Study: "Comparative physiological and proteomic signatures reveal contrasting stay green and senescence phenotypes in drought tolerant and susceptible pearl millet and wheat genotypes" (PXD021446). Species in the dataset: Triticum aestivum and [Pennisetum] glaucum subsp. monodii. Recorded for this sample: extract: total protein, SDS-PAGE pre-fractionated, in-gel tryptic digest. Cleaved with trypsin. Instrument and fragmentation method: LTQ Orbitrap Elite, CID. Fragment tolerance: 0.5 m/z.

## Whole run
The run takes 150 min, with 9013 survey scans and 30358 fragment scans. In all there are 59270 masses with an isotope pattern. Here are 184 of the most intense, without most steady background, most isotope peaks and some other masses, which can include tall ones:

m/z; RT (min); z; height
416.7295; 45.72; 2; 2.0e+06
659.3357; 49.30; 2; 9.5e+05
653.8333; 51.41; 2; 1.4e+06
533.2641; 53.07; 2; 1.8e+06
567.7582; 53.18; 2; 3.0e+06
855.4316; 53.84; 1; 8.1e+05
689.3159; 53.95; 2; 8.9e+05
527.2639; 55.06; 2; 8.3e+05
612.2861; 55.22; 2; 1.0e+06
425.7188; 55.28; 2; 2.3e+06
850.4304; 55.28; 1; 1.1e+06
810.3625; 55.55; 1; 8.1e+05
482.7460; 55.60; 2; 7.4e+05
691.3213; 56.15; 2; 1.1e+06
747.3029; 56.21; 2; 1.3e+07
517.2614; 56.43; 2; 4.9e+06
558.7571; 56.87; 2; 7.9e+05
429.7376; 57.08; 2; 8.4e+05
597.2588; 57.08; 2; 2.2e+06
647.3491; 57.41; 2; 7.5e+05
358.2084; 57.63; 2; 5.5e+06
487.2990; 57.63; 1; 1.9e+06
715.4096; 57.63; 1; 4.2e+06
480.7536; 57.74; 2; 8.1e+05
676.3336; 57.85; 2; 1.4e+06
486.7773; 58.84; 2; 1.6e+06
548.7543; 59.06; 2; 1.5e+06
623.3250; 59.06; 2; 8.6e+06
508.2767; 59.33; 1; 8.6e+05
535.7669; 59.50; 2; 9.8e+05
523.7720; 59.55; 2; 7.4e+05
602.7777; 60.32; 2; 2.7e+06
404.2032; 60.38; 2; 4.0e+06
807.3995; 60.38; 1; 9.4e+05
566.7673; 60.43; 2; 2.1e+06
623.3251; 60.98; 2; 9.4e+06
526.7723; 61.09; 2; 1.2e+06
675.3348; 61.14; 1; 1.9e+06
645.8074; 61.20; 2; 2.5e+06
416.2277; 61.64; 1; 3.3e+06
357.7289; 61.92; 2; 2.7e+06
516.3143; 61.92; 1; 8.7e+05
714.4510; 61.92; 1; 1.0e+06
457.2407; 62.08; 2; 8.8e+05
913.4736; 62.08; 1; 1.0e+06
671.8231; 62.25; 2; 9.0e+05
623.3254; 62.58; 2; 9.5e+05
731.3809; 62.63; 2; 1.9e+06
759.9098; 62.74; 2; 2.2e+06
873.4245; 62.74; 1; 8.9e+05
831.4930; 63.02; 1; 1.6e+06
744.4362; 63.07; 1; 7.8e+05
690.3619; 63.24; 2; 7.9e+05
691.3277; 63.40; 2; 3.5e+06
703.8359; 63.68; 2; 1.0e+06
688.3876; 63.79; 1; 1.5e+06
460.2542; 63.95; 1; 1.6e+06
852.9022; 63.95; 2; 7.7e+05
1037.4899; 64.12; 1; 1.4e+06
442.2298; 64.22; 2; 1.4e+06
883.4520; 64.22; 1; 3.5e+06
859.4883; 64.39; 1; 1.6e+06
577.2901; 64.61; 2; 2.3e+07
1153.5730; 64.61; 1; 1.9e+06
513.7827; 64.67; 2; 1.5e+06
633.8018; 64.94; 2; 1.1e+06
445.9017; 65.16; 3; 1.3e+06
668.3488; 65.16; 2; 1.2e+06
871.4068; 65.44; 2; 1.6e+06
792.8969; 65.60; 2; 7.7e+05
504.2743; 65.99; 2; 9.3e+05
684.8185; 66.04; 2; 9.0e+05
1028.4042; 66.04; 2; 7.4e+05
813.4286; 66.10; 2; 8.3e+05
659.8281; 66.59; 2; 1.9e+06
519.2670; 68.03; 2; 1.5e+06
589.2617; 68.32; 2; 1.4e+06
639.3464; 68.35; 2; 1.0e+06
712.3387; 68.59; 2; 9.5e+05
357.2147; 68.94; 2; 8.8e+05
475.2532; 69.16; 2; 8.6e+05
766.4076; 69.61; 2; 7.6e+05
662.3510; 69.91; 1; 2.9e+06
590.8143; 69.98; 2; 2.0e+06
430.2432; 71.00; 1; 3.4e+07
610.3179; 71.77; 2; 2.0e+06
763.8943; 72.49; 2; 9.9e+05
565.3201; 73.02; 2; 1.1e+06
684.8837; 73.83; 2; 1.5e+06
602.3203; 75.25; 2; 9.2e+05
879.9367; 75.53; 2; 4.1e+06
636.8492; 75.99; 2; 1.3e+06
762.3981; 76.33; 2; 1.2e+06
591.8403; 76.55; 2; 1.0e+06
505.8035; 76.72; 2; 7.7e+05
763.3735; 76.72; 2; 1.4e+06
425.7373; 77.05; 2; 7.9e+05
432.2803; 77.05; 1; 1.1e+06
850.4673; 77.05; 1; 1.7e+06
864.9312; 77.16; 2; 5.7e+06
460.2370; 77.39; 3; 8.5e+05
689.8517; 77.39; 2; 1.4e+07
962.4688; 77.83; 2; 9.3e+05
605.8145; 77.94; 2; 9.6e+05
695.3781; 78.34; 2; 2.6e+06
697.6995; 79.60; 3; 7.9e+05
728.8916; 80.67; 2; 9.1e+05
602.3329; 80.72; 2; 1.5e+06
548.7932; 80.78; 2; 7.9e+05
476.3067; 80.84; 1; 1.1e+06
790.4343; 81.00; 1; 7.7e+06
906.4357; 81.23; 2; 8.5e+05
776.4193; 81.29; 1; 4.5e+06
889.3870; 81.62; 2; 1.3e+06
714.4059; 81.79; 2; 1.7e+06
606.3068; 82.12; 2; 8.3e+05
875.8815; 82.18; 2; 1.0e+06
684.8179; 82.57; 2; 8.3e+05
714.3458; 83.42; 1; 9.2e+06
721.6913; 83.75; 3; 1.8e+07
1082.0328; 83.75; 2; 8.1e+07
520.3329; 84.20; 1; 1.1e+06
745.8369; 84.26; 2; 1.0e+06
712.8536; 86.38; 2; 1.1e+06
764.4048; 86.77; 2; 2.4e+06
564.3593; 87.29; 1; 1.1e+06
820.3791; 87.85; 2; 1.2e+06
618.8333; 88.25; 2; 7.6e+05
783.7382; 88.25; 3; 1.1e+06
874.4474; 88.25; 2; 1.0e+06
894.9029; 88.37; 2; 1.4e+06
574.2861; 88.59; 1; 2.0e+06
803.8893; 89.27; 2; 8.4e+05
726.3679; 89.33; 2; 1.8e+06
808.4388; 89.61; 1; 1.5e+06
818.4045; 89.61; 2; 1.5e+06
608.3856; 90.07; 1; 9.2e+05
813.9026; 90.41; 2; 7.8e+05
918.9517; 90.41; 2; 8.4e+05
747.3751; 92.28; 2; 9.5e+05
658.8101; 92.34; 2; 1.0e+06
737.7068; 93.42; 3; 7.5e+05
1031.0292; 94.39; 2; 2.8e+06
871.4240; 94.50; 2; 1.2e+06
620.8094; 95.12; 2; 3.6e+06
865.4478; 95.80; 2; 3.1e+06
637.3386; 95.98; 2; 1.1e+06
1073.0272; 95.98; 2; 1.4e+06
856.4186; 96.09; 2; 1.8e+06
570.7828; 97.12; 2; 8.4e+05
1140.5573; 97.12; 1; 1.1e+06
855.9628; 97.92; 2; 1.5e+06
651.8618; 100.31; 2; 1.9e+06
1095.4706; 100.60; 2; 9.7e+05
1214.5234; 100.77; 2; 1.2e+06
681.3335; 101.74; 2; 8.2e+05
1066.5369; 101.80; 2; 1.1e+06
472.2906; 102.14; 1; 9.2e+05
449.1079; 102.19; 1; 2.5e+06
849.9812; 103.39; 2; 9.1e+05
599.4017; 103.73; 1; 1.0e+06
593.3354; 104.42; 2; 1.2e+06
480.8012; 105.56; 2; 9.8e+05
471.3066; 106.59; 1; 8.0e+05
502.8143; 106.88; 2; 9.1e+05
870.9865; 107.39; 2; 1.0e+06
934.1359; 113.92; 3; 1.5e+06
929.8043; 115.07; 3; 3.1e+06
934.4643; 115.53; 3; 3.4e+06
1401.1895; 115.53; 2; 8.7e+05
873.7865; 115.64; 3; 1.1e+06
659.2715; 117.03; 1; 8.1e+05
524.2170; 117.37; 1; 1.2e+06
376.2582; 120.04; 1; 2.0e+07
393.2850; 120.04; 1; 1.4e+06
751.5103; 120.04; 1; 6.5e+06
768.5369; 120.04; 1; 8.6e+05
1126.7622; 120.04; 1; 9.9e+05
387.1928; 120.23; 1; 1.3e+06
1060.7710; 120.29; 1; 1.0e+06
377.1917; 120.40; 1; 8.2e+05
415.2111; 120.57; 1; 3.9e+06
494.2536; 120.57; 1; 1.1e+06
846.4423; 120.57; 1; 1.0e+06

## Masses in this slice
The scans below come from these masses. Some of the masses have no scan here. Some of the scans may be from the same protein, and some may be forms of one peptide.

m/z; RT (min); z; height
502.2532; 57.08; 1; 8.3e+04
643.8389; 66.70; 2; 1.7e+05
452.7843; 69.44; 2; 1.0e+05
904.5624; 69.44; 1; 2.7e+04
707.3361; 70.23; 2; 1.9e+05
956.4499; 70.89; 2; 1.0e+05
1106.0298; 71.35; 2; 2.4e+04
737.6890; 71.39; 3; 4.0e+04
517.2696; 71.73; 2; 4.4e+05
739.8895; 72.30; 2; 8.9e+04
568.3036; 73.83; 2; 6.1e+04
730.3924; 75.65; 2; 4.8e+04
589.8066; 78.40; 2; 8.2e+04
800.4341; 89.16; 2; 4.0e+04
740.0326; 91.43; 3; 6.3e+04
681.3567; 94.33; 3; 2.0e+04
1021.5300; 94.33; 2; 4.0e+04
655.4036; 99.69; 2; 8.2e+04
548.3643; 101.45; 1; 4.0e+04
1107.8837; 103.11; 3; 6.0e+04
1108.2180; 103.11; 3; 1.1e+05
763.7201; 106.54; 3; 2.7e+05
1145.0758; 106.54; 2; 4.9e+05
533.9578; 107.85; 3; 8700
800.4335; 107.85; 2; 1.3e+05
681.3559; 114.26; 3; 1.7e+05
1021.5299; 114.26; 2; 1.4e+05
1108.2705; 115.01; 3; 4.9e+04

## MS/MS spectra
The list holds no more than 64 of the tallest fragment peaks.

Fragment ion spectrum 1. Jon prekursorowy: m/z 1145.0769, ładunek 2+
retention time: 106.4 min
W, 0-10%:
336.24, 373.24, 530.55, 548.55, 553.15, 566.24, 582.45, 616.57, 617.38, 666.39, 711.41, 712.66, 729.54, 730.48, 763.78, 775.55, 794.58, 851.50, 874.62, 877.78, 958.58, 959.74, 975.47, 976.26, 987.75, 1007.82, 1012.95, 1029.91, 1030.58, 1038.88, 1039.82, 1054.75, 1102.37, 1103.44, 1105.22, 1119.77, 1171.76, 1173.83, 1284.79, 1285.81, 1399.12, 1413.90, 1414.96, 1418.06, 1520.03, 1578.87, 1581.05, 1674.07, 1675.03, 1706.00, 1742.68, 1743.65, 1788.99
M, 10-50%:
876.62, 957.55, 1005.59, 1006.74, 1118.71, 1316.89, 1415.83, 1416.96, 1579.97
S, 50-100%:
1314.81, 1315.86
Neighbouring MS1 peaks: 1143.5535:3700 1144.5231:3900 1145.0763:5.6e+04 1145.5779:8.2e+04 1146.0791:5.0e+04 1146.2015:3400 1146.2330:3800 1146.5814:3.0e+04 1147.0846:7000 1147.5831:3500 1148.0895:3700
Peak assignments: 373.24 = y3 +PTR; 729.54 = y6 +LNE; 876.62 = y7 +F; 1005.59 = y8 +E; 1118.71 = y9 +I; 1314.81 = y11 +PV; 1415.83 = y12 +T; 1578.87 = y13 +Y; 711.41 = b6; 874.62 = b7 +Y; 975.47 = b8 +T; 1171.76 = b10 +PV; 1284.79 = b11 +I; 1413.90 = b12 +E; 1674.07 = b14 +FL; 957.55 = b8-H2O; 730.48 = y6 isotope; 877.78 = y7 isotope; 958.58 = b8-H2O isotope; 1006.74 = y8 isotope; 1119.77 = y9 isotope; 1285.81 = b11 isotope; 1315.86 = y11 isotope; 1414.96 = b12 isotope; 1416.96 = y12 isotope; 1675.03 = b14 isotope
Possible sequences:
- IVYGDYYTPVIEFLNEPTR 99%
Source protein: Uncharacterized protein (CFC21_081353, A0A9R1I521, Triticum aestivum)

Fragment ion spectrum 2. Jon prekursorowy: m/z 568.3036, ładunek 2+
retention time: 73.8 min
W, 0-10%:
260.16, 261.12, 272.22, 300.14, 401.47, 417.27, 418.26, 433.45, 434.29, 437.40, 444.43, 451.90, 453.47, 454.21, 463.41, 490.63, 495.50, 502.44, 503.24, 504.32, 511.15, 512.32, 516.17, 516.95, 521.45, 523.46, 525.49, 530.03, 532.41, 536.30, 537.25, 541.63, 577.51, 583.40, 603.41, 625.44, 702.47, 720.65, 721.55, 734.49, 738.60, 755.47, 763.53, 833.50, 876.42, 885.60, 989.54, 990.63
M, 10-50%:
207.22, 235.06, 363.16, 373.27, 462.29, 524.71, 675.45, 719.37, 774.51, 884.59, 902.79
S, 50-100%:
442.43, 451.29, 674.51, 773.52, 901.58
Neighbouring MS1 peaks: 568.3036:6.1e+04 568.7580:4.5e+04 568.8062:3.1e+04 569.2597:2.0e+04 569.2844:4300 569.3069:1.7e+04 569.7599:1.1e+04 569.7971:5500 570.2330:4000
Peak assignments: 260.16 = y2 +IK; 373.27 = y3 +I; 502.44 = y4 +E; 674.51 = y6 +DG; 773.52 = y7 +V; 901.58 = y8 +Q; 451.29 = y8 2+; 524.71 = y9 2+ +F; 235.06 = b2 +SF; 363.16 = b3 +Q; 462.29 = b4 +V; 876.42 = b8; 989.54 = b9 +I; 755.47 = y7-H2O; 884.59 = y8-NH3; 442.43 = y8-H2O 2+; 207.22 = a2; 434.29 = a4; 463.41 = b4 isotope; 675.45 = y6 isotope; 774.51 = y7 isotope; 885.60 = y8-NH3 isotope; 990.63 = b9 isotope
Possible sequences:
- SFQVDGEIIK 99%
Source protein: Germin-like protein (CFC21_074202, A0A9R1HMZ8, Triticum aestivum)

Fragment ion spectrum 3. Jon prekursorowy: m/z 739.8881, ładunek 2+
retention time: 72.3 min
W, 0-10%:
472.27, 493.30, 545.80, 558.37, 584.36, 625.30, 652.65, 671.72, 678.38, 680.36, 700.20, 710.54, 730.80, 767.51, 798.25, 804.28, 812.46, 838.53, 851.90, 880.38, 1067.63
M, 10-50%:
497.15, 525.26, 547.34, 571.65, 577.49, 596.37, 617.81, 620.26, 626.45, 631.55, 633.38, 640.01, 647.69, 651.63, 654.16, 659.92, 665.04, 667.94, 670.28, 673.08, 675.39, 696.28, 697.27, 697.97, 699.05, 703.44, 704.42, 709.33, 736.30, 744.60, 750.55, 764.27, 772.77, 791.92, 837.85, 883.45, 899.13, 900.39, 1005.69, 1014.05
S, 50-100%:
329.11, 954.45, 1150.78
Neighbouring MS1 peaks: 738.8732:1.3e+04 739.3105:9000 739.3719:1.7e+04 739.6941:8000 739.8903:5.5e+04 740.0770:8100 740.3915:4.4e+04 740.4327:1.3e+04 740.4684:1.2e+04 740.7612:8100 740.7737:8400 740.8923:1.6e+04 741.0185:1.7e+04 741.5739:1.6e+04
Peak assignments: 329.11 = y3 +PGR; 525.26 = y5 +PV; 596.37 = y6 +A; 497.15 = b6; 584.36 = b7 +S; 812.46 = b10 +NGG; 883.45 = b11 +A; 954.45 = b12 +A; 1150.78 = b14 +PV; 680.36 = b8-H2O; 730.80 = prec-H2O 2+
Possible sequences:
- [Acetyl]-AAAAVASNGGAAPVPGR 99%
Source protein: Pyrophosphate--fructose 6-phosphate 1-phosphotransferase subunit beta (LOC123149506, A0A1D6D1Q3, Triticum aestivum)

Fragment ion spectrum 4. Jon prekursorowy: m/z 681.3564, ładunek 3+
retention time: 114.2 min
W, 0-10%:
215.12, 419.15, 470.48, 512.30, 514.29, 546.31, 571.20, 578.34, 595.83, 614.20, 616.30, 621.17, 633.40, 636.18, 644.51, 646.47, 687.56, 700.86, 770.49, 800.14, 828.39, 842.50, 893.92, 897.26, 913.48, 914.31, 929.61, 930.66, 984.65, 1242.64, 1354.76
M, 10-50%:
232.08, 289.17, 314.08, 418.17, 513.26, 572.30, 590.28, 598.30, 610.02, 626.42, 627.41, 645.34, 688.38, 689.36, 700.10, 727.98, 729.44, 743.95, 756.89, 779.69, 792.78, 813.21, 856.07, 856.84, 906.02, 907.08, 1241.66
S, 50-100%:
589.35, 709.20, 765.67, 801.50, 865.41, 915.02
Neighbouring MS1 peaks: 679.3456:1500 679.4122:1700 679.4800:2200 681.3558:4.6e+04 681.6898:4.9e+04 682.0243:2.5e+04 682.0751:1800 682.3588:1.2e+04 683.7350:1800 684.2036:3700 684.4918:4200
Peak assignments: 232.08 = y2 +GR; 289.17 = y3 +G; 418.17 = y4 +E; 589.35 = y5 +K[Carbamyl]; 688.38 = y6 +V; 801.50 = y7 +L; 929.61 = y8 +Q; 709.20 = y13 2+; 765.67 = y14 2+ +I; 865.41 = y16 2+ +QA; 610.02 = y17 3+ +V; 215.12 = b2 +DV; 314.08 = b3 +V; 513.26 = b5 +QA; 626.42 = b6 +I; 828.39 = b8 +SD; 984.65 = b10 +GV; 1241.66 = b12 +EQ; 621.17 = b12 2+; 1354.76 = b13 +L; 813.21 = b15 2+ +VK[Carbamyl]; 572.30 = y5-NH3; 700.10 = y13-H2O 2+; 856.07 = y16-H2O 2+; 419.15 = y4 isotope; 514.29 = b5 isotope; 590.28 = y5 isotope; 627.41 = b6 isotope; 689.36 = y6 isotope; 1242.64 = b12 isotope
Possible sequences:
- DVVQAISDGVEQLVK[Carbamyl]EGGR 90%
Source protein: Uncharacterized protein (CFC21_081353, A0A9R1I521, Triticum aestivum)

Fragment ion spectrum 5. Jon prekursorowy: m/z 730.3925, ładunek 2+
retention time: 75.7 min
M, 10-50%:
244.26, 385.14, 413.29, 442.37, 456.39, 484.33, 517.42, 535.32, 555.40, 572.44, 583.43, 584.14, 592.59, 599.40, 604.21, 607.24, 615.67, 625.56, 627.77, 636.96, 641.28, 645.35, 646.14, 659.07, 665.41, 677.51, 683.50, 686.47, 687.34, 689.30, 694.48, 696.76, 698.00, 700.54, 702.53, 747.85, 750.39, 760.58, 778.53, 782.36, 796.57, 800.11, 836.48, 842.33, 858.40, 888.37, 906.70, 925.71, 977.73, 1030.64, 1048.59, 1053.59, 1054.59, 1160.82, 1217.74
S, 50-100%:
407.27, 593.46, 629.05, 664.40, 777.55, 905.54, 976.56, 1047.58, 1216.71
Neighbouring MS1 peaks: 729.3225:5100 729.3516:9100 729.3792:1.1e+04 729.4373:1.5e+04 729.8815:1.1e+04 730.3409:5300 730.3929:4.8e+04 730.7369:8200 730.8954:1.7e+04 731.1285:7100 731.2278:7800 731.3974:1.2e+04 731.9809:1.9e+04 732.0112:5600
Peak assignments: 244.26 = y2 +PK; 407.27 = y3 +Y; 535.32 = y4 +Q; 664.40 = y5 +E; 777.55 = y6 +L; 905.54 = y7 +Q; 976.56 = y8 +A; 1047.58 = y9 +A; 1160.82 = y10 +I; 645.35 = y11 2+ +E; 413.29 = b4; 484.33 = b5 +A; 555.40 = b6 +A; 683.50 = b7 +Q; 796.57 = b8 +L; 1053.59 = b10 +EQ; 1216.71 = b11 +Y; 517.42 = y4-H2O; 456.39 = a5; 906.70 = y7 isotope; 977.73 = y8 isotope; 1048.59 = y9 isotope; 1054.59 = b10 isotope; 1217.74 = b11 isotope
Possible sequences:
- VAEIAAQLEQYPK 99%
Source protein: Alpha-soluble NSF attachment protein (CFC21_102855, A0A9R1N5M5, Triticum aestivum)

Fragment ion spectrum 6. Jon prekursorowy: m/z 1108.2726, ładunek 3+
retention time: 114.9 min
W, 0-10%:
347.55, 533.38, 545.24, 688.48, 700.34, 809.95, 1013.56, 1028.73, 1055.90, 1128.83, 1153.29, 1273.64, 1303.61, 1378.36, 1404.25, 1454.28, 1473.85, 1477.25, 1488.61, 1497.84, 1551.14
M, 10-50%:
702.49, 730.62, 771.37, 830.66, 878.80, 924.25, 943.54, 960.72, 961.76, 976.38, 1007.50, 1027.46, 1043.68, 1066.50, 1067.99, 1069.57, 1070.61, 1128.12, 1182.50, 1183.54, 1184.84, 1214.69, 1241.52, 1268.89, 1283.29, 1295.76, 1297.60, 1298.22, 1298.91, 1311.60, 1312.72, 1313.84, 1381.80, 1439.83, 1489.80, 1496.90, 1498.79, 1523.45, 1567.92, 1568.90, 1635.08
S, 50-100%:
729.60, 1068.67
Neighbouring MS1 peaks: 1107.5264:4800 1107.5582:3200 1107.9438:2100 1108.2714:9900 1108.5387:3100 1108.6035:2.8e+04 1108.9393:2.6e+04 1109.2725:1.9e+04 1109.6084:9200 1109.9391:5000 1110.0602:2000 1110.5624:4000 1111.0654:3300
Peak assignments: 729.60 = y7; 1068.67 = y10 +PEI; 1311.60 = y13 +GAD; 878.80 = y17 2+; 1055.90 = y21 2+; 1182.50 = y24 2+ +PGV; 1477.25 = y29 2+; 960.72 = b9; 1496.90 = b15; 1567.92 = b16 +A; 1128.12 = b23 2+; 1241.52 = b25 2+ +PE; 1297.60 = b26 2+ +I; 943.54 = b9-NH3; 1295.76 = b13-NH3; 924.25 = b19-H2O 2+; 730.62 = y7 isotope; 961.76 = b9 isotope; 1069.57 = y10 isotope; 1497.84 = b15 isotope; 1568.90 = b16 isotope
Possible sequences:
- AVTVFNSQLPGVVLAAPSLFGADPEIPDAVLSK 90%
Source protein: Germin-like protein (CFC21_074202, A0A9R1HMZ8, Triticum aestivum)

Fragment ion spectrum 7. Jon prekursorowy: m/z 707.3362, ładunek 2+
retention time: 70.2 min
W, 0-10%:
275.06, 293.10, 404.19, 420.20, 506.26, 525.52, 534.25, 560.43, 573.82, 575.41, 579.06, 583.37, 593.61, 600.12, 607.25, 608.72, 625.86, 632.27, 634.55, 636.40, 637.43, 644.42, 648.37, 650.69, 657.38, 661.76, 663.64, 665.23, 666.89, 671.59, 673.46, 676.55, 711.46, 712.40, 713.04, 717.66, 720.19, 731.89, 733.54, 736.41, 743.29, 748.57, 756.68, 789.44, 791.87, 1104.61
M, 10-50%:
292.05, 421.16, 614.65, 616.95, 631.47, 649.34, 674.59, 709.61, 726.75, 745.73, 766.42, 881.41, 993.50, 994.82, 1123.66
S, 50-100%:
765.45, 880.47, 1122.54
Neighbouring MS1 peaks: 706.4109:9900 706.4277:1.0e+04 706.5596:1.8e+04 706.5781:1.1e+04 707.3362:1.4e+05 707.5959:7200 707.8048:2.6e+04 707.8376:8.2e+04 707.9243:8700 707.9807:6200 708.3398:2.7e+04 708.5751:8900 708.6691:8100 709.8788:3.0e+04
Peak assignments: 420.20 = y4; 765.45 = y7 +PTF; 880.47 = y8 +D; 993.50 = y9 +I; 1122.54 = y10 +E; 625.86 = y11 2+ +Q; 292.05 = b2 +YQ; 421.16 = b3 +E; 534.25 = b4 +I; 649.34 = b5 +D; 1104.61 = y10-H2O; 616.95 = y11-H2O 2+; 275.06 = b2-NH3; 404.19 = b3-NH3; 506.26 = a4; 766.42 = y7 isotope; 881.41 = y8 isotope; 1123.66 = y10 isotope
Possible sequences:
- YQEIDPTFSGTR 99%
Source protein: Alpha-soluble NSF attachment protein (CFC21_102855, A0A9R1N5M5, Triticum aestivum)

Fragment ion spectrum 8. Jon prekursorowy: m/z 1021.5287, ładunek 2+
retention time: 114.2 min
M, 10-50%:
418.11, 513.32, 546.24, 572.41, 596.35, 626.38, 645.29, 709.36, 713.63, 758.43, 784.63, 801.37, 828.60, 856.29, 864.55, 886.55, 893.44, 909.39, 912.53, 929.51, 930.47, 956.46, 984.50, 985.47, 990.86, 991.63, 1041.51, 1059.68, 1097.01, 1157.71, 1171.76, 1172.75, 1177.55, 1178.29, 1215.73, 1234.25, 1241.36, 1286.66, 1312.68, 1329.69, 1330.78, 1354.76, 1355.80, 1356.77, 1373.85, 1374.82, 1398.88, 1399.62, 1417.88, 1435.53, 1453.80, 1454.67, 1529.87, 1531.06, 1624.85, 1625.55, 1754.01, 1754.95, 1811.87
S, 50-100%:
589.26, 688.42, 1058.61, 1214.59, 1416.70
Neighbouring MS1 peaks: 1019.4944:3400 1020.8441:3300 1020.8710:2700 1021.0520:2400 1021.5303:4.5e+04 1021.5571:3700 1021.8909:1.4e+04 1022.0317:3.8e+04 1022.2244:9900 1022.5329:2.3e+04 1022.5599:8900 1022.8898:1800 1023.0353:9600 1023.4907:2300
Same neutral mass as scan 4, at another charge and at about the same time. Shared peaks include scan 4's b10, b13, y4, y5, y6, y7, y8 and y13 2+.
Peak assignments: 418.11 = y4; 589.26 = y5 +K[Carbamyl]; 688.42 = y6 +V; 801.37 = y7 +L; 929.51 = y8 +Q; 1058.61 = y9 +E; 1157.71 = y10 +V; 1214.59 = y11 +G; 1329.69 = y12 +D; 1416.70 = y13 +S; 709.36 = y13 2+; 1529.87 = y14 +I; 513.32 = b5; 626.38 = b6 +I; 984.50 = b10; 1354.76 = b13 +EQL; 1453.80 = b14 +V; 1624.85 = b15 +K[Carbamyl]; 1754.01 = b16 +E; 912.53 = y8-NH3; 1041.51 = y9-NH3; 1312.68 = y12-NH3; 930.47 = y8 isotope; 985.47 = b10 isotope; 1059.68 = y9 isotope; 1215.73 = y11 isotope; 1330.78 = y12 isotope; 1355.80 = b13 isotope; 1417.88 = y13 isotope; 1454.67 = b14 isotope; 1531.06 = y14 isotope; 1754.95 = b16 isotope
Possible sequences:
- DVVQAISDGVEQLVK[Carbamyl]EGGR 90%
Source protein: Uncharacterized protein (CFC21_081353, A0A9R1I521, Triticum aestivum)

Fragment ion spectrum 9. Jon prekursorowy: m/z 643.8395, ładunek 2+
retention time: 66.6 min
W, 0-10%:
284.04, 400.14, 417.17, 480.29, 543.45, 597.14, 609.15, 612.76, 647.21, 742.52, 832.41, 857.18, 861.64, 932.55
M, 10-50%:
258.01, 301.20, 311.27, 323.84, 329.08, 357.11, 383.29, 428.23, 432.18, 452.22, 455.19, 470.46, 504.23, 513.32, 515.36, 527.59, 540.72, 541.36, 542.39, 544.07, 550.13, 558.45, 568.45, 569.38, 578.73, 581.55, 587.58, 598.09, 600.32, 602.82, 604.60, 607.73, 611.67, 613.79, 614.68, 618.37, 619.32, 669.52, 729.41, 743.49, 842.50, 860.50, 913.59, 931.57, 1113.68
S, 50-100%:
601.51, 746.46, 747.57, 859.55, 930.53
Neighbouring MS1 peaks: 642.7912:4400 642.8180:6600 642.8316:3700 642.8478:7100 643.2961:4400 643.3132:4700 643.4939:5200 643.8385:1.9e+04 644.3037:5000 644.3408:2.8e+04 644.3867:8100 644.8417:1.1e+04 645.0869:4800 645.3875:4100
Peak assignments: 417.17 = y3 +LER; 504.23 = y4 +S; 618.37 = y5 +N; 746.46 = y6 +Q; 859.55 = y7 +I; 930.53 = y8 +A; 515.36 = y9 2+ +V; 258.01 = b3 +ADA; 357.11 = b4 +V; 428.23 = b5 +A; 541.36 = b6 +I; 669.52 = b7 +Q; 600.32 = y5-H2O; 729.41 = y6-NH3; 842.50 = y7-NH3 or a9; 619.32 = y5 isotope; 747.57 = y6 isotope; 860.50 = y7 isotope; 931.57 = y8 isotope
Possible sequences:
- ADAVAIQNSLER 99%
Source protein: Alpha-soluble NSF attachment protein (CFC21_102855, A0A9R1N5M5, Triticum aestivum)

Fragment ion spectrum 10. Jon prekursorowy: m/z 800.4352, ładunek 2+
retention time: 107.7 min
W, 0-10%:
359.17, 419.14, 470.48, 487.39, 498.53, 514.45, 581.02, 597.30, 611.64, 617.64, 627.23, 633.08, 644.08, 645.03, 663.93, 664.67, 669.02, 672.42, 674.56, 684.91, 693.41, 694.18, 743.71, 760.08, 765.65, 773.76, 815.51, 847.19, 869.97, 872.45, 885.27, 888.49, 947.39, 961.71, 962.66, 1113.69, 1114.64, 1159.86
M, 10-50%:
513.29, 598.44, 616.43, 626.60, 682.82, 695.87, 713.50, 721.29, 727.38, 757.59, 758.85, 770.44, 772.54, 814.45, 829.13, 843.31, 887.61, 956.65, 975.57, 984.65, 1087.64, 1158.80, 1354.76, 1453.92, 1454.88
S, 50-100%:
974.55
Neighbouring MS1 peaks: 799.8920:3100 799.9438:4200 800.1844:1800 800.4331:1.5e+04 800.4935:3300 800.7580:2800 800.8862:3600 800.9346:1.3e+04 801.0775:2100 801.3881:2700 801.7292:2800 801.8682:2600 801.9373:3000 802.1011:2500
Compared with scan 8, this peptide measures about 442.19 Da lighter. The peaks in common include scan 8's b5, b6, b10, b13 and b14. Shifted by that mass: scan 8's y7 to 359.17 (y3 here), y8 to 487.39 (y4 here), y9 to 616.43 (y5 here), y11 to 772.54 (y7 here), y12 to 887.61 (y8 here).
Peak assignments: 359.17 = y3 +LVK; 487.39 = y4 +Q; 616.43 = y5 +E; 772.54 = y7 +GV; 887.61 = y8 +D; 974.55 = y9 +S; 1087.64 = y10 +I; 1158.80 = y11 +A; 644.08 = y12 2+ +Q; 693.41 = y13 2+ +V; 513.29 = b5; 626.60 = b6 +I; 713.50 = b7 +S; 984.65 = b10 +DGV; 1113.69 = b11 +E; 1354.76 = b13 +QL; 1453.92 = b14 +V; 470.48 = y4-NH3; 598.44 = a6 or y5-H2O; 956.65 = y9-H2O or a10; 514.45 = b5 isotope; 888.49 = y8 isotope; 975.57 = y9 isotope; 1159.86 = y11 isotope
Possible sequences:
- DVVQAISDGVEQLVK 99%
Source protein: Uncharacterized protein (CFC21_081353, A0A9R1I521, Triticum aestivum)

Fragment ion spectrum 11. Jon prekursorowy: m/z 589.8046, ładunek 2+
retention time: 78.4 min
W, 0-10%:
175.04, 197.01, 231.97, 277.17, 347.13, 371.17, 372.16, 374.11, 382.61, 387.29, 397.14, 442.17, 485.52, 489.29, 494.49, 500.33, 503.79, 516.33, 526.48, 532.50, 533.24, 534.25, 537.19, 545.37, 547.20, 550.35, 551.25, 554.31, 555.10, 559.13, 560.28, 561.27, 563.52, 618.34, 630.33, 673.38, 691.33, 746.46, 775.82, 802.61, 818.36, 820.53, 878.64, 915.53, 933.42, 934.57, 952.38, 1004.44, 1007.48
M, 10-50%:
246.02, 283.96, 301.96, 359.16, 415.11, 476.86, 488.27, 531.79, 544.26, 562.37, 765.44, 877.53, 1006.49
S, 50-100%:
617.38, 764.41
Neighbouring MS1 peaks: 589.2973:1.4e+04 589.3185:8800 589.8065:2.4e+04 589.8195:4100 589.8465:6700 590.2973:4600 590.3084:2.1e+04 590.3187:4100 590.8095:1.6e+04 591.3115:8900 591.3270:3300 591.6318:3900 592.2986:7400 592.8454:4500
Peak assignments: 175.04 = y1 +R; 246.02 = y2 +A; 359.16 = y3 +I; 488.27 = y4 +E; 617.38 = y5 +E; 764.41 = y6 +F; 877.53 = y7 +I; 1006.49 = y8 +E; 503.79 = y8 2+; 554.31 = y9 2+ +T; 301.96 = b3 +ATE; 415.11 = b4 +I; 562.37 = b5 +F; 691.33 = b6 +E; 820.53 = b7 +E; 933.42 = b8 +I; 1004.44 = b9 +A; 746.46 = y6-H2O; 283.96 = b3-H2O; 397.14 = b4-H2O; 544.26 = b5-H2O; 673.38 = b6-H2O; 915.53 = b8-H2O; 387.29 = a4; 489.29 = y4 isotope; 545.37 = b5-H2O isotope; 563.52 = b5 isotope; 618.34 = y5 isotope; 765.44 = y6 isotope; 878.64 = y7 isotope; 934.57 = b8 isotope; 1007.48 = y8 isotope
Possible sequences:
- ATEIFEEIAR 99%
Source protein: Alpha-soluble NSF attachment protein (CFC21_102855, A0A9R1N5M5, Triticum aestivum)

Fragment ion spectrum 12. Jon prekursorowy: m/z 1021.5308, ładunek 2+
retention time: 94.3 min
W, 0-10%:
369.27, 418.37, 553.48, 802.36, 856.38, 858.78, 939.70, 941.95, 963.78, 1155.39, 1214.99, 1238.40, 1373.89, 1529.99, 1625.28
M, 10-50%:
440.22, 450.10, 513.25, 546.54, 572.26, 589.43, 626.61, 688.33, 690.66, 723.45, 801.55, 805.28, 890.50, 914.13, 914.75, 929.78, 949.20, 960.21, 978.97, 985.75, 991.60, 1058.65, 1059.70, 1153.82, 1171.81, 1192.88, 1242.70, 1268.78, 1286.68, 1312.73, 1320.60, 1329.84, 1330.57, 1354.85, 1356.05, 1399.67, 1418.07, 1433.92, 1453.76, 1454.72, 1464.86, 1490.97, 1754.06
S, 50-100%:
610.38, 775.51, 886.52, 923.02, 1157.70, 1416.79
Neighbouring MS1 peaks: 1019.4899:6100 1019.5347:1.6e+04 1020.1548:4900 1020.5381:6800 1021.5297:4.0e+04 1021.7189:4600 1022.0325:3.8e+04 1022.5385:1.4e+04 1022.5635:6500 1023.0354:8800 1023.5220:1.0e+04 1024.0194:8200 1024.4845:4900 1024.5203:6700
The same neutral mass as scan 4, at another charge, but 20 min earlier. The peaks in common include scan 4's b5, b13, y4, y5, y6 and y7.
Peak assignments: 418.37 = y4; 589.43 = y5 +K[Carbamyl]; 688.33 = y6 +V; 801.55 = y7 +L; 1058.65 = y9 +EQ; 1157.70 = y10 +V; 1329.84 = y12 +DG; 1416.79 = y13 +S; 1529.99 = y14 +I; 914.75 = y17 2+ +VQA; 513.25 = b5; 1354.85 = b13; 1453.76 = b14 +V; 1754.06 = b16 +K[Carbamyl]E; 1312.73 = y12-NH3; 1059.70 = y9 isotope; 1356.05 = b13 isotope; 1454.72 = b14 isotope
Possible sequences:
- DVVQAISDGVEQLVK[Carbamyl]EGGR 90%
Source protein: Uncharacterized protein (CFC21_081353, A0A9R1I521, Triticum aestivum)

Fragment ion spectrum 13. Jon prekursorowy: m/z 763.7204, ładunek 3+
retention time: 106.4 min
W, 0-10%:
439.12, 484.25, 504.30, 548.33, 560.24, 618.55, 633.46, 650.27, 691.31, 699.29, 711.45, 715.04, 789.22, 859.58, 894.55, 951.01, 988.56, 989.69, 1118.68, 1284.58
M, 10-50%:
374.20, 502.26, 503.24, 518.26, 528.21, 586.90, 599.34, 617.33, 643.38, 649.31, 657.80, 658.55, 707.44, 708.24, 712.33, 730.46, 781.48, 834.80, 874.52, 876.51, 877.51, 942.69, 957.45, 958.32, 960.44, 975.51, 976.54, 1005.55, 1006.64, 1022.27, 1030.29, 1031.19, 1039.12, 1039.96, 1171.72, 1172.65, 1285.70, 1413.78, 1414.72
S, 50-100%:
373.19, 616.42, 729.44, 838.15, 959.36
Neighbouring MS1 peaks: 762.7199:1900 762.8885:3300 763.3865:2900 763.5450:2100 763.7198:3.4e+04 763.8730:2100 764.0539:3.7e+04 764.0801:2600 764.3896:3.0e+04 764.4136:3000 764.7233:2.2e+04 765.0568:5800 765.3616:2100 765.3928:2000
The same neutral mass as scan 1, in a different charge state and at about the same time. The peaks in common include that scan's b10, b11, b12, y3, y6, y7, y8 and y9.
Peak assignments: 373.19 = y3 +PTR; 502.26 = y4 +E; 616.42 = y5 +N; 729.44 = y6 +L; 876.51 = y7 +F; 1005.55 = y8 +E; 1118.68 = y9 +I; 560.24 = y9 2+; 657.80 = y11 2+ +PV; 1039.12 = y17 2+; 548.33 = b5; 874.52 = b7 +YY; 975.51 = b8 +T; 1171.72 = b10 +PV; 1284.58 = b11 +I; 1413.78 = b12 +E; 707.44 = b12 2+; 894.55 = b15 2+ +FLN; 959.36 = b16 2+ +E; 484.25 = y4-H2O; 599.34 = y5-NH3; 988.56 = y8-NH3; 957.45 = b8-H2O or y16 2+; 374.20 = y3 isotope; 503.24 = y4 isotope; 617.33 = y5 isotope; 730.46 = y6 isotope; 877.51 = y7 isotope; 976.54 = b8 isotope; 1172.65 = b10 isotope; 1414.72 = b12 isotope
Possible sequences:
- IVYGDYYTPVIEFLNEPTR 99%
Source protein: Uncharacterized protein (CFC21_081353, A0A9R1I521, Triticum aestivum)

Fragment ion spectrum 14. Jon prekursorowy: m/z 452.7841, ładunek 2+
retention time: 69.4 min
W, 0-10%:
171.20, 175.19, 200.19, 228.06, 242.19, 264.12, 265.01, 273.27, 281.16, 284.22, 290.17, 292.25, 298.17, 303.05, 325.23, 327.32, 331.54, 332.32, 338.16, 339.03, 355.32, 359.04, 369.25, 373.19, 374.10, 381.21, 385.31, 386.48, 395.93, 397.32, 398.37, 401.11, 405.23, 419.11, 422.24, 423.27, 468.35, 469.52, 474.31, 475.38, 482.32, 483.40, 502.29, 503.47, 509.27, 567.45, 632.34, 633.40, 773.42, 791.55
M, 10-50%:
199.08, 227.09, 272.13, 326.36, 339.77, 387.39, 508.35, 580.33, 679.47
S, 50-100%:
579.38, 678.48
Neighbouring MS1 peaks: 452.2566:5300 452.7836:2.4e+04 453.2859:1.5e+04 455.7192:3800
Peak assignments: 338.16 = y2 +YR; 508.35 = y4 +AV; 579.38 = y5 +A; 678.48 = y6 +V; 339.77 = y6 2+; 791.55 = y7 +L; 227.09 = b2 +LL; 326.36 = b3 +V; 397.32 = b4 +A; 468.35 = b5 +A; 567.45 = b6 +V; 398.37 = b4 isotope; 469.52 = b5 isotope; 509.27 = y4 isotope; 580.33 = y5 isotope; 679.47 = y6 isotope
Possible sequences:
- LLVAAVYR 99%
Source protein: Uncharacterized protein (CFC21_081353, A0A9R1I521, Triticum aestivum)

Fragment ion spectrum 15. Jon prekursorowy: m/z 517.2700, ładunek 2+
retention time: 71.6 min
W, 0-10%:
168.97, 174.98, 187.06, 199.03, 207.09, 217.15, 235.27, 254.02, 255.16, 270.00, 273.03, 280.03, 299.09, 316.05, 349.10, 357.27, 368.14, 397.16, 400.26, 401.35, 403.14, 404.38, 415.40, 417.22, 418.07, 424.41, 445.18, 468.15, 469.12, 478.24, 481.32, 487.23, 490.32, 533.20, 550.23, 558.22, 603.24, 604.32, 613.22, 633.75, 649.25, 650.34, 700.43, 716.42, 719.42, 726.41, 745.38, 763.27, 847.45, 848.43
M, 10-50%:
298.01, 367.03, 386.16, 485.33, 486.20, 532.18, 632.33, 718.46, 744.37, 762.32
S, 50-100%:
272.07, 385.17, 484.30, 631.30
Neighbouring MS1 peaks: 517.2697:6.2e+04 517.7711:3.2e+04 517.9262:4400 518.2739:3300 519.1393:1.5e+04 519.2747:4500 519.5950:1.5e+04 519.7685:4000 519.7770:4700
Peak assignments: 174.98 = y1 +R; 272.07 = y2 +P; 385.17 = y3 +I; 484.30 = y4 +V; 631.30 = y5 +F; 718.46 = y6 +S; 187.06 = b2 +EG; 316.05 = b3 +E; 403.14 = b4 +S; 550.23 = b5 +F; 649.25 = b6 +V; 762.32 = b7 +I; 254.02 = y2-H2O; 168.97 = b2-H2O; 298.01 = b3-H2O; 532.18 = b5-H2O; 744.37 = b7-H2O; 386.16 = y3 isotope; 485.33 = y4 isotope; 533.20 = b5-H2O isotope; 632.33 = y5 isotope; 650.34 = b6 isotope; 719.42 = y6 isotope; 745.38 = b7-H2O isotope; 763.27 = b7 isotope
Possible sequences:
- EGESFVIPR 99%
Source protein: Germin-like protein (CFC21_074202, A0A9R1HMZ8, Triticum aestivum)

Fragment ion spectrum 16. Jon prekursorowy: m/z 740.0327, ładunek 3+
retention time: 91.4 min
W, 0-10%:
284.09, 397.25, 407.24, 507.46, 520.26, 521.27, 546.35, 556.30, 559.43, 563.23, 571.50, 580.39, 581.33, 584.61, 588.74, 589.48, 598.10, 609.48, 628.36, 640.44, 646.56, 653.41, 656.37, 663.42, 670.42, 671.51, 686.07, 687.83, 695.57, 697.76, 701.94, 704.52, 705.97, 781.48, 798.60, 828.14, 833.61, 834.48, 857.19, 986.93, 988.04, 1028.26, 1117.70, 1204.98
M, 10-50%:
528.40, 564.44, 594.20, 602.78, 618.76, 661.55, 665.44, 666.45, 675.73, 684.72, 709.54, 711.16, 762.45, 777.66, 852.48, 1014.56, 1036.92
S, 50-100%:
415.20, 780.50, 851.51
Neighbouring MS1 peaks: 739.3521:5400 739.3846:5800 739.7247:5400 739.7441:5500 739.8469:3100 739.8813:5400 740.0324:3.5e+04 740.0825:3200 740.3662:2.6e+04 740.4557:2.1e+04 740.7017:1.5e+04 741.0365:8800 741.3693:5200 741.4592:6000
Peak assignments: 507.46 = y4; 665.44 = y6 +TG; 780.50 = y7 +D; 851.51 = y8 +A; 1014.56 = y9 +Y; 798.60 = b7; 1117.70 = b10 +FGD; 559.43 = b10 2+; 602.78 = b11 2+ +S; 684.72 = b12 2+ +Y; 777.66 = b14 2+ +AD; 986.93 = b18 2+; 1036.92 = b19 2+ +V; 762.45 = y7-H2O; 628.36 = y12-H2O 2+; 564.44 = y5 or b5; 711.16 = y13 2+ or b13-H2O 2+; 828.14 = y15 2+ or b15 2+; 666.45 = y6 isotope; 781.48 = y7 isotope; 852.48 = y8 isotope
Possible sequences:
- LIHSIFSFGDSYADTGNFVK 99%
Source protein: Uncharacterized protein (CFC21_081353, A0A9R1I521, Triticum aestivum)

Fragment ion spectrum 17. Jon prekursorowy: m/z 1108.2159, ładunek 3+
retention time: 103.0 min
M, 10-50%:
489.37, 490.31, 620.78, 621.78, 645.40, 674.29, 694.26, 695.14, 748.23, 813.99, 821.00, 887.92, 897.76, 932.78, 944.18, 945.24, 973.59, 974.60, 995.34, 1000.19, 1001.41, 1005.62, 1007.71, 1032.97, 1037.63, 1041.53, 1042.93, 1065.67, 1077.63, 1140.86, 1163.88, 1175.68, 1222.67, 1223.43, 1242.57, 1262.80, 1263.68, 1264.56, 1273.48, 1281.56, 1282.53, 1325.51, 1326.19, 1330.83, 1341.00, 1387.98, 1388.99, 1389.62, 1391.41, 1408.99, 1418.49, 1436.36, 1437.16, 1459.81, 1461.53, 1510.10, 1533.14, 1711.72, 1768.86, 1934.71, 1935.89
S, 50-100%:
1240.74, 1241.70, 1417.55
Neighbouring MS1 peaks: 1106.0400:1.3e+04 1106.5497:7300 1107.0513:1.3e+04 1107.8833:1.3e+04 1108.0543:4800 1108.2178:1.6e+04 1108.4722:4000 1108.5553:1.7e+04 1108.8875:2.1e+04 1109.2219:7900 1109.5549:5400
Peak assignments: 489.37 = y4; 645.40 = y6 +GV; 973.59 = y9 +NTL; 1240.74 = y12 +PGL; 1387.98 = y13 +F; 944.18 = y19 2+; 1281.56 = y26 2+; 1325.51 = y27 2+ +S; 1389.62 = y28 2+ +E; 932.78 = b21 2+; 1934.71 = b22 +A; 1041.53 = b23 2+ +F; 1282.53 = b28 2+; 1417.55 = b31 2+ +LGV; 1222.67 = y12-H2O; 887.92 = b20-H2O 2+; 974.60 = y9 isotope; 1241.70 = y12 isotope; 1388.99 = y13 isotope
Possible sequences:
- SGAADAAESPFGSSVTSGNVAAFPGLNTLGVSINR at M+1 85%
- SGAADAAESPFGSSVTSGN[Deamidated]VAAFPGLNTLGVSINR 5%
Deamidation and a 13C precursor both add about 1 Da.
Source protein: Germin-like protein (CFC21_074202, A0A9R1HMZ8, Triticum aestivum)

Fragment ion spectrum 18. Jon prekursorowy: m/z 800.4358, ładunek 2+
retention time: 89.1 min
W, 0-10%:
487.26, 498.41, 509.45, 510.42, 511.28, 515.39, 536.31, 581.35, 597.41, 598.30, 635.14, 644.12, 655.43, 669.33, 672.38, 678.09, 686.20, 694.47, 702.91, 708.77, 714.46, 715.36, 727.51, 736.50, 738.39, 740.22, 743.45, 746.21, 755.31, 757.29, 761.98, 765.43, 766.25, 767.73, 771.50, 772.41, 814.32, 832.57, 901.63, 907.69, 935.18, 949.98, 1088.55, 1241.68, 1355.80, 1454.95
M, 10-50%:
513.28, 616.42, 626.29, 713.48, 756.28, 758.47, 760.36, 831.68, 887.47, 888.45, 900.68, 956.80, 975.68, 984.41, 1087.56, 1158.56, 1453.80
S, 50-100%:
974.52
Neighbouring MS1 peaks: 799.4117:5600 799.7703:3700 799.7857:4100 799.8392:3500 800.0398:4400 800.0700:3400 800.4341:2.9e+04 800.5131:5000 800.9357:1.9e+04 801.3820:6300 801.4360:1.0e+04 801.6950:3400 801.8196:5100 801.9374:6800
Same precursor as scan 10, but 19 min earlier. The peaks in common include that scan's y4, y5, y7, y8, y9, y10, y11 and y12 2+.
Peak assignments: 487.26 = y4; 616.42 = y5 +E; 715.36 = y6 +V; 772.41 = y7 +G; 887.47 = y8 +D; 974.52 = y9 +S; 1087.56 = y10 +I; 1158.56 = y11 +A; 644.12 = y12 2+ +Q; 513.28 = b5; 626.29 = b6 +I; 713.48 = b7 +S; 984.41 = b10 +DGV; 1241.68 = b12 +EQ; 1453.80 = b14 +LV; 714.46 = b7 isotope; 888.45 = y8 isotope; 975.68 = y9 isotope; 1088.55 = y10 isotope; 1454.95 = b14 isotope
Possible sequences:
- DVVQAISDGVEQLVK 99%
Source protein: Uncharacterized protein (CFC21_081353, A0A9R1I521, Triticum aestivum)

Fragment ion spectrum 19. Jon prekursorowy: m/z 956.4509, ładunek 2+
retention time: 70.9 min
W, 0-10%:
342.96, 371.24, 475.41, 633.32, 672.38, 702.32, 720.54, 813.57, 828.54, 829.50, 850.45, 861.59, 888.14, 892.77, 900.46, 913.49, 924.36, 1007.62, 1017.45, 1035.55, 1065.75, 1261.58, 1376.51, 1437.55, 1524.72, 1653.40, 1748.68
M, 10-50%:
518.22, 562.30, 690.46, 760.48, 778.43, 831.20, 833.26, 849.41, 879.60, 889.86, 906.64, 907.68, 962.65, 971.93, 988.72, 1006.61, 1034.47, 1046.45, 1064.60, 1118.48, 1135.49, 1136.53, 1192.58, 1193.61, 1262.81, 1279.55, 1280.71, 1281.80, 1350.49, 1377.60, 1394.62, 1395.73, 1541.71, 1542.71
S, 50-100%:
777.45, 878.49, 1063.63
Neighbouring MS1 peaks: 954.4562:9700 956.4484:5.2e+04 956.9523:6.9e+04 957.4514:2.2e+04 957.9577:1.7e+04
Peak assignments: 475.41 = y4; 562.30 = y5 +S; 690.46 = y6 +Q; 777.45 = y7 +S; 878.49 = y8 +T; 1006.61 = y9 +Q; 1063.63 = y10 +G; 1192.58 = y11 +E; 1279.55 = y12 +S; 1394.62 = y13 +D; 1541.71 = y14 +F; 371.24 = b4; 518.22 = b5 +F; 633.32 = b6 +D; 849.41 = b8 +SE; 1034.47 = b10 +GQ; 1135.49 = b11 +T; 1350.49 = b13 +SQ; 1437.55 = b14 +S; 672.38 = y6-H2O; 760.48 = y7-NH3; 1046.45 = y10-NH3; 1261.58 = y12-H2O; 1376.51 = y13-H2O; 1377.60 = y13-NH3; 1524.72 = y14-NH3; 702.32 = b7-H2O; 1017.45 = b10-NH3; 1118.48 = b11-NH3; 1748.68 = b17-NH3; 778.43 = y7 isotope; 850.45 = b8 isotope; 879.60 = y8 isotope; 1007.62 = y9 isotope; 1035.55 = b10 isotope; 1064.60 = y10 isotope; 1136.53 = b11 isotope; 1193.61 = y11 isotope; 1280.71 = y12 isotope; 1395.73 = y13 isotope; 1542.71 = y14 isotope
Possible sequences:
- AADLFDSEGQTSQSNTIK 99%
Source protein: Alpha-soluble NSF attachment protein (CFC21_102855, A0A9R1N5M5, Triticum aestivum)

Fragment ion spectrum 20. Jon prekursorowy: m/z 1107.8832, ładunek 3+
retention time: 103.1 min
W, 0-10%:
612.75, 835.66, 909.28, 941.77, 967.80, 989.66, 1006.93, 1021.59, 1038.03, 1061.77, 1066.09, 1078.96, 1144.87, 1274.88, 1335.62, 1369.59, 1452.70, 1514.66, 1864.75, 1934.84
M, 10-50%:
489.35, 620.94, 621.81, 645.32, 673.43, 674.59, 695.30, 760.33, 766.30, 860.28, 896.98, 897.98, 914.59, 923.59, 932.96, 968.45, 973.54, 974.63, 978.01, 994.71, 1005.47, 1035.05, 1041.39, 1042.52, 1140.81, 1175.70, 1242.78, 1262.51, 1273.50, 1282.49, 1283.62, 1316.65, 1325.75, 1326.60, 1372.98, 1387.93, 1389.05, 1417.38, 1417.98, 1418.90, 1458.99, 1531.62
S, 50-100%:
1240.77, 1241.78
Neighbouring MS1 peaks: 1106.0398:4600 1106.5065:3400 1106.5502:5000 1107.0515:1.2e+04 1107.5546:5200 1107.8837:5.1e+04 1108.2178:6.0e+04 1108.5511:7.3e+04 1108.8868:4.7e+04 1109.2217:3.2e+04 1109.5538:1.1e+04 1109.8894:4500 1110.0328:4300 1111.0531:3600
Peak assignments: 489.35 = y4; 645.32 = y6 +GV; 973.54 = y9 +NTL; 1240.77 = y12 +PGL; 620.94 = y12 2+; 1387.93 = y13 +F; 1458.99 = y14 +A; 994.71 = y20 2+; 673.43 = b8; 760.33 = b9 +S; 896.98 = b20 2+; 1934.84 = b22 +AA; 1417.38 = b31 2+; 923.59 = b21-H2O 2+; 674.59 = b8 isotope; 1241.78 = y12 isotope
Possible sequences:
- SGAADAAESPFGSSVTSGNVAAFPGLNTLGVSINR 90%
Source protein: Germin-like protein (CFC21_074202, A0A9R1HMZ8, Triticum aestivum)

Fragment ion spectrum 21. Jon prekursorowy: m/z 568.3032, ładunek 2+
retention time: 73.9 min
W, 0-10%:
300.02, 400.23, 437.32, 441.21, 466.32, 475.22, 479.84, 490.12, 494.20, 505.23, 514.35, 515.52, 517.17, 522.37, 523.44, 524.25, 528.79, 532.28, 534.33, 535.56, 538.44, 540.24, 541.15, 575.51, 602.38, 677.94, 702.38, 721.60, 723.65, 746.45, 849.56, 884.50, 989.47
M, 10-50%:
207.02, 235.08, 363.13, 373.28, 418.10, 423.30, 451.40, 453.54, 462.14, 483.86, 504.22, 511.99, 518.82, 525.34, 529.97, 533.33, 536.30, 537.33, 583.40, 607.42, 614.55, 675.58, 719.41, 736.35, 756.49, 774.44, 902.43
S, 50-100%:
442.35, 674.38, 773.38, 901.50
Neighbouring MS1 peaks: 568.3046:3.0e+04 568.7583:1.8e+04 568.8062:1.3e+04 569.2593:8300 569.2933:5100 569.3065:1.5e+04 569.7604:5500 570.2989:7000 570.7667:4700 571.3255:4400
Same precursor as scan 2 and at about the same time. Shared peaks include scan 2's b3, b4, b9, y3, y6, y7, y8 and y8 2+.
Peak assignments: 373.28 = y3 +IIK; 674.38 = y6 +DGE; 773.38 = y7 +V; 901.50 = y8 +Q; 451.40 = y8 2+; 235.08 = b2 +SF; 363.13 = b3 +Q; 462.14 = b4 +V; 989.47 = b9; 884.50 = y8-NH3; 442.35 = y8-H2O 2+; 207.02 = a2; 774.44 = y7 isotope; 902.43 = y8 isotope
Possible sequences:
- SFQVDGEIIK 98%
Source protein: Germin-like protein (CFC21_074202, A0A9R1HMZ8, Triticum aestivum)

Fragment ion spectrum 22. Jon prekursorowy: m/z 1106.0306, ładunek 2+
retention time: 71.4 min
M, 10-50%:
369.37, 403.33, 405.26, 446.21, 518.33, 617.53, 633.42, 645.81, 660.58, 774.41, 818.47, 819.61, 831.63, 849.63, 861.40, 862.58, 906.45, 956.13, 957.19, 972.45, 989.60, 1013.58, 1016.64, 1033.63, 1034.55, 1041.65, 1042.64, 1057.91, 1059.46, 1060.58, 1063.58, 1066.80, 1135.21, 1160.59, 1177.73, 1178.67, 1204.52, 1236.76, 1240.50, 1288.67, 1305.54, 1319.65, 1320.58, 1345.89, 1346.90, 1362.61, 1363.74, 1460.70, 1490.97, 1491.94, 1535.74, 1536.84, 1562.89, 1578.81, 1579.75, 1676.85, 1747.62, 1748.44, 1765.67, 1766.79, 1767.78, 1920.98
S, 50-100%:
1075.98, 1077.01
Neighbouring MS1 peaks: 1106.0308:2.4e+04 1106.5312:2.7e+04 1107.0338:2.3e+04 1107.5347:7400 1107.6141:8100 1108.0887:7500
Against scan 19, this peptide measures about 299.16 Da heavier. The peaks in common include that scan's b5, b6, b8 and b10. Shifted by that mass: scan 19's y4 to 774.41 (y6 here), y5 to 861.40 (y7 here), y6 to 989.60 (y8 here), y8 to 1177.73 (y10 here), y9 to 1305.54 (y11 here).
Peak assignments: 446.21 = y3 +K[Carbamyl]QK; 660.58 = y5 +TI; 774.41 = y6 +N; 861.40 = y7 +S; 989.60 = y8 +Q; 1177.73 = y10 +TS; 1305.54 = y11 +Q; 1362.61 = y12 +G; 1491.94 = y13 +E; 1578.81 = y14 +S; 518.33 = b5; 633.42 = b6 +D; 849.63 = b8 +SE; 906.45 = b9 +G; 1034.55 = b10 +Q; 1765.67 = b17; 1160.59 = y10-NH3; 1288.67 = y11-NH3; 1676.85 = y15-NH3; 1016.64 = b10-H2O; 1204.52 = b12-H2O; 1178.67 = y10 isotope; 1363.74 = y12 isotope; 1579.75 = y14 isotope; 1766.79 = b17 isotope
Possible sequences:
- AADLFDSEGQTSQSNTIK[Carbamyl]QK 90%
Source protein: Alpha-soluble NSF attachment protein (CFC21_102855, A0A9R1N5M5, Triticum aestivum)

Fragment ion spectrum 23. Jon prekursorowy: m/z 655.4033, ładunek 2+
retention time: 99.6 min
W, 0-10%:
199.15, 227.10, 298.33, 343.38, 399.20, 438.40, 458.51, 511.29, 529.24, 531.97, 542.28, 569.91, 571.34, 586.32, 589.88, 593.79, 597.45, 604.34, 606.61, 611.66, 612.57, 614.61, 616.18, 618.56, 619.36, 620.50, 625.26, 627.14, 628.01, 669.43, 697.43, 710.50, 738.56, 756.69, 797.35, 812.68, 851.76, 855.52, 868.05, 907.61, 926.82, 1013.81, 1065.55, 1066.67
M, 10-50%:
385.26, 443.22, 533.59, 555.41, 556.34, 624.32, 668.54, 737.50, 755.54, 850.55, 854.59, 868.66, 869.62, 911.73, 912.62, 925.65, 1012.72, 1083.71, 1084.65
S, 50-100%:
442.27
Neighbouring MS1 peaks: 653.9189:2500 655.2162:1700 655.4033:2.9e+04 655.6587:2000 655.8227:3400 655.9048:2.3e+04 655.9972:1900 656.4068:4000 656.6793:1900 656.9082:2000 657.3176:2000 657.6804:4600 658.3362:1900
Peak assignments: 385.26 = y3 +PLR; 442.27 = y4 +G; 555.41 = y5 +L; 668.54 = y6 +L; 854.59 = y7 +W; 911.73 = y8 +G; 1012.72 = y9 +T; 1083.71 = y10 +A; 542.28 = y10 2+; 298.33 = b3 +LIA; 399.20 = b4 +T; 755.54 = b7 +GWL; 868.66 = b8 +L; 925.65 = b9 +G; 1066.67 = y10-NH3; 533.59 = y10-H2O 2+; 438.40 = b5-H2O; 737.50 = b7-H2O; 850.55 = b8-H2O; 907.61 = b9-H2O; 443.22 = y4 isotope; 556.34 = y5 isotope; 669.43 = y6 isotope; 738.56 = b7-H2O isotope; 756.69 = b7 isotope; 855.52 = y7 isotope; 869.62 = b8 isotope; 912.62 = y8 isotope; 926.82 = b9 isotope; 1013.81 = y9 isotope; 1084.65 = y10 isotope
Possible sequences:
- LIATGWLLGPLR 99%
Source protein: Uncharacterized protein (CFC21_081353, A0A9R1I521, Triticum aestivum)

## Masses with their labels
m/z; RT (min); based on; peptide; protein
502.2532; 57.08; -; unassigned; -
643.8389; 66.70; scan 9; ADAVAIQNSLER; Alpha-soluble NSF attachment protein (A0A9R1N5M5)
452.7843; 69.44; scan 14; LLVAAVYR; Uncharacterized protein (A0A9R1I521)
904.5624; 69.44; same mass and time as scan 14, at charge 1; LLVAAVYR; Uncharacterized protein (A0A9R1I521)
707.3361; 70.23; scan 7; YQEIDPTFSGTR; Alpha-soluble NSF attachment protein (A0A9R1N5M5)
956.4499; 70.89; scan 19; AADLFDSEGQTSQSNTIK; Alpha-soluble NSF attachment protein (A0A9R1N5M5)
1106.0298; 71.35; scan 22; AADLFDSEGQTSQSNTIK[Carbamyl]QK; Alpha-soluble NSF attachment protein (A0A9R1N5M5)
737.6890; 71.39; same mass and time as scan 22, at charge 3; AADLFDSEGQTSQSNTIK[Carbamyl]QK; Alpha-soluble NSF attachment protein (A0A9R1N5M5)
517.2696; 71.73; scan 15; EGESFVIPR; Germin-like protein (A0A9R1HMZ8)
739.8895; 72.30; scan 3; [Acetyl]-AAAAVASNGGAAPVPGR; Pyrophosphate--fructose 6-phosphate 1-phosphotransferase subunit beta (A0A1D6D1Q3)
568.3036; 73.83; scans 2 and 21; SFQVDGEIIK; Germin-like protein (A0A9R1HMZ8)
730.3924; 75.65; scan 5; VAEIAAQLEQYPK; Alpha-soluble NSF attachment protein (A0A9R1N5M5)
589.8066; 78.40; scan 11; ATEIFEEIAR; Alpha-soluble NSF attachment protein (A0A9R1N5M5)
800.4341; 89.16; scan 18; DVVQAISDGVEQLVK; Uncharacterized protein (A0A9R1I521)
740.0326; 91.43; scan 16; LIHSIFSFGDSYADTGNFVK; Uncharacterized protein (A0A9R1I521)
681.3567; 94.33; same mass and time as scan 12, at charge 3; DVVQAISDGVEQLVK[Carbamyl]EGGR; Uncharacterized protein (A0A9R1I521)
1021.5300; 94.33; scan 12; DVVQAISDGVEQLVK[Carbamyl]EGGR; Uncharacterized protein (A0A9R1I521)
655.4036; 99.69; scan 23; LIATGWLLGPLR; Uncharacterized protein (A0A9R1I521)
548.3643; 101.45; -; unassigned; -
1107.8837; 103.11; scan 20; SGAADAAESPFGSSVTSGNVAAFPGLNTLGVSINR; Germin-like protein (A0A9R1HMZ8)
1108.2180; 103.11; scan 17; SGAADAAESPFGSSVTSGNVAAFPGLNTLGVSINR at M+1; Germin-like protein (A0A9R1HMZ8)
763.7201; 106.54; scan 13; IVYGDYYTPVIEFLNEPTR; Uncharacterized protein (A0A9R1I521)
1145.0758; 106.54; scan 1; IVYGDYYTPVIEFLNEPTR; Uncharacterized protein (A0A9R1I521)
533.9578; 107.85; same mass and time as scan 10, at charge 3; DVVQAISDGVEQLVK; Uncharacterized protein (A0A9R1I521)
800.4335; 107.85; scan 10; DVVQAISDGVEQLVK; Uncharacterized protein (A0A9R1I521)
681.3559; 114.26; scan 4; DVVQAISDGVEQLVK[Carbamyl]EGGR; Uncharacterized protein (A0A9R1I521)
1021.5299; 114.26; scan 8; DVVQAISDGVEQLVK[Carbamyl]EGGR; Uncharacterized protein (A0A9R1I521)
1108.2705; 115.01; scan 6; AVTVFNSQLPGVVLAAPSLFGADPEIPDAVLSK; Germin-like protein (A0A9R1HMZ8)

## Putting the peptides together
- Scans 1, 4, 8, 10, 12, 13, 14, 16, 18 and 23: 6 peptides of Uncharacterized protein (CFC21_081353, A0A9R1I521, Triticum aestivum). These scans cover residues 33-52, 200-218, 265-272, 282-300 and 356-367 of its 388 residues.
- Scans 2, 6, 15, 17, 20 and 21: 4 peptides of Germin-like protein (CFC21_074202, A0A9R1HMZ8, Triticum aestivum). These scans cover residues 76-110, 156-164 and 180-222 of its 230 residues.
- Scans 5, 7, 9, 11, 19 and 22: 6 peptides of Alpha-soluble NSF attachment protein (CFC21_102855, A0A9R1N5M5, Triticum aestivum). These scans cover residues 138-180 and 207-230 of its 301 residues.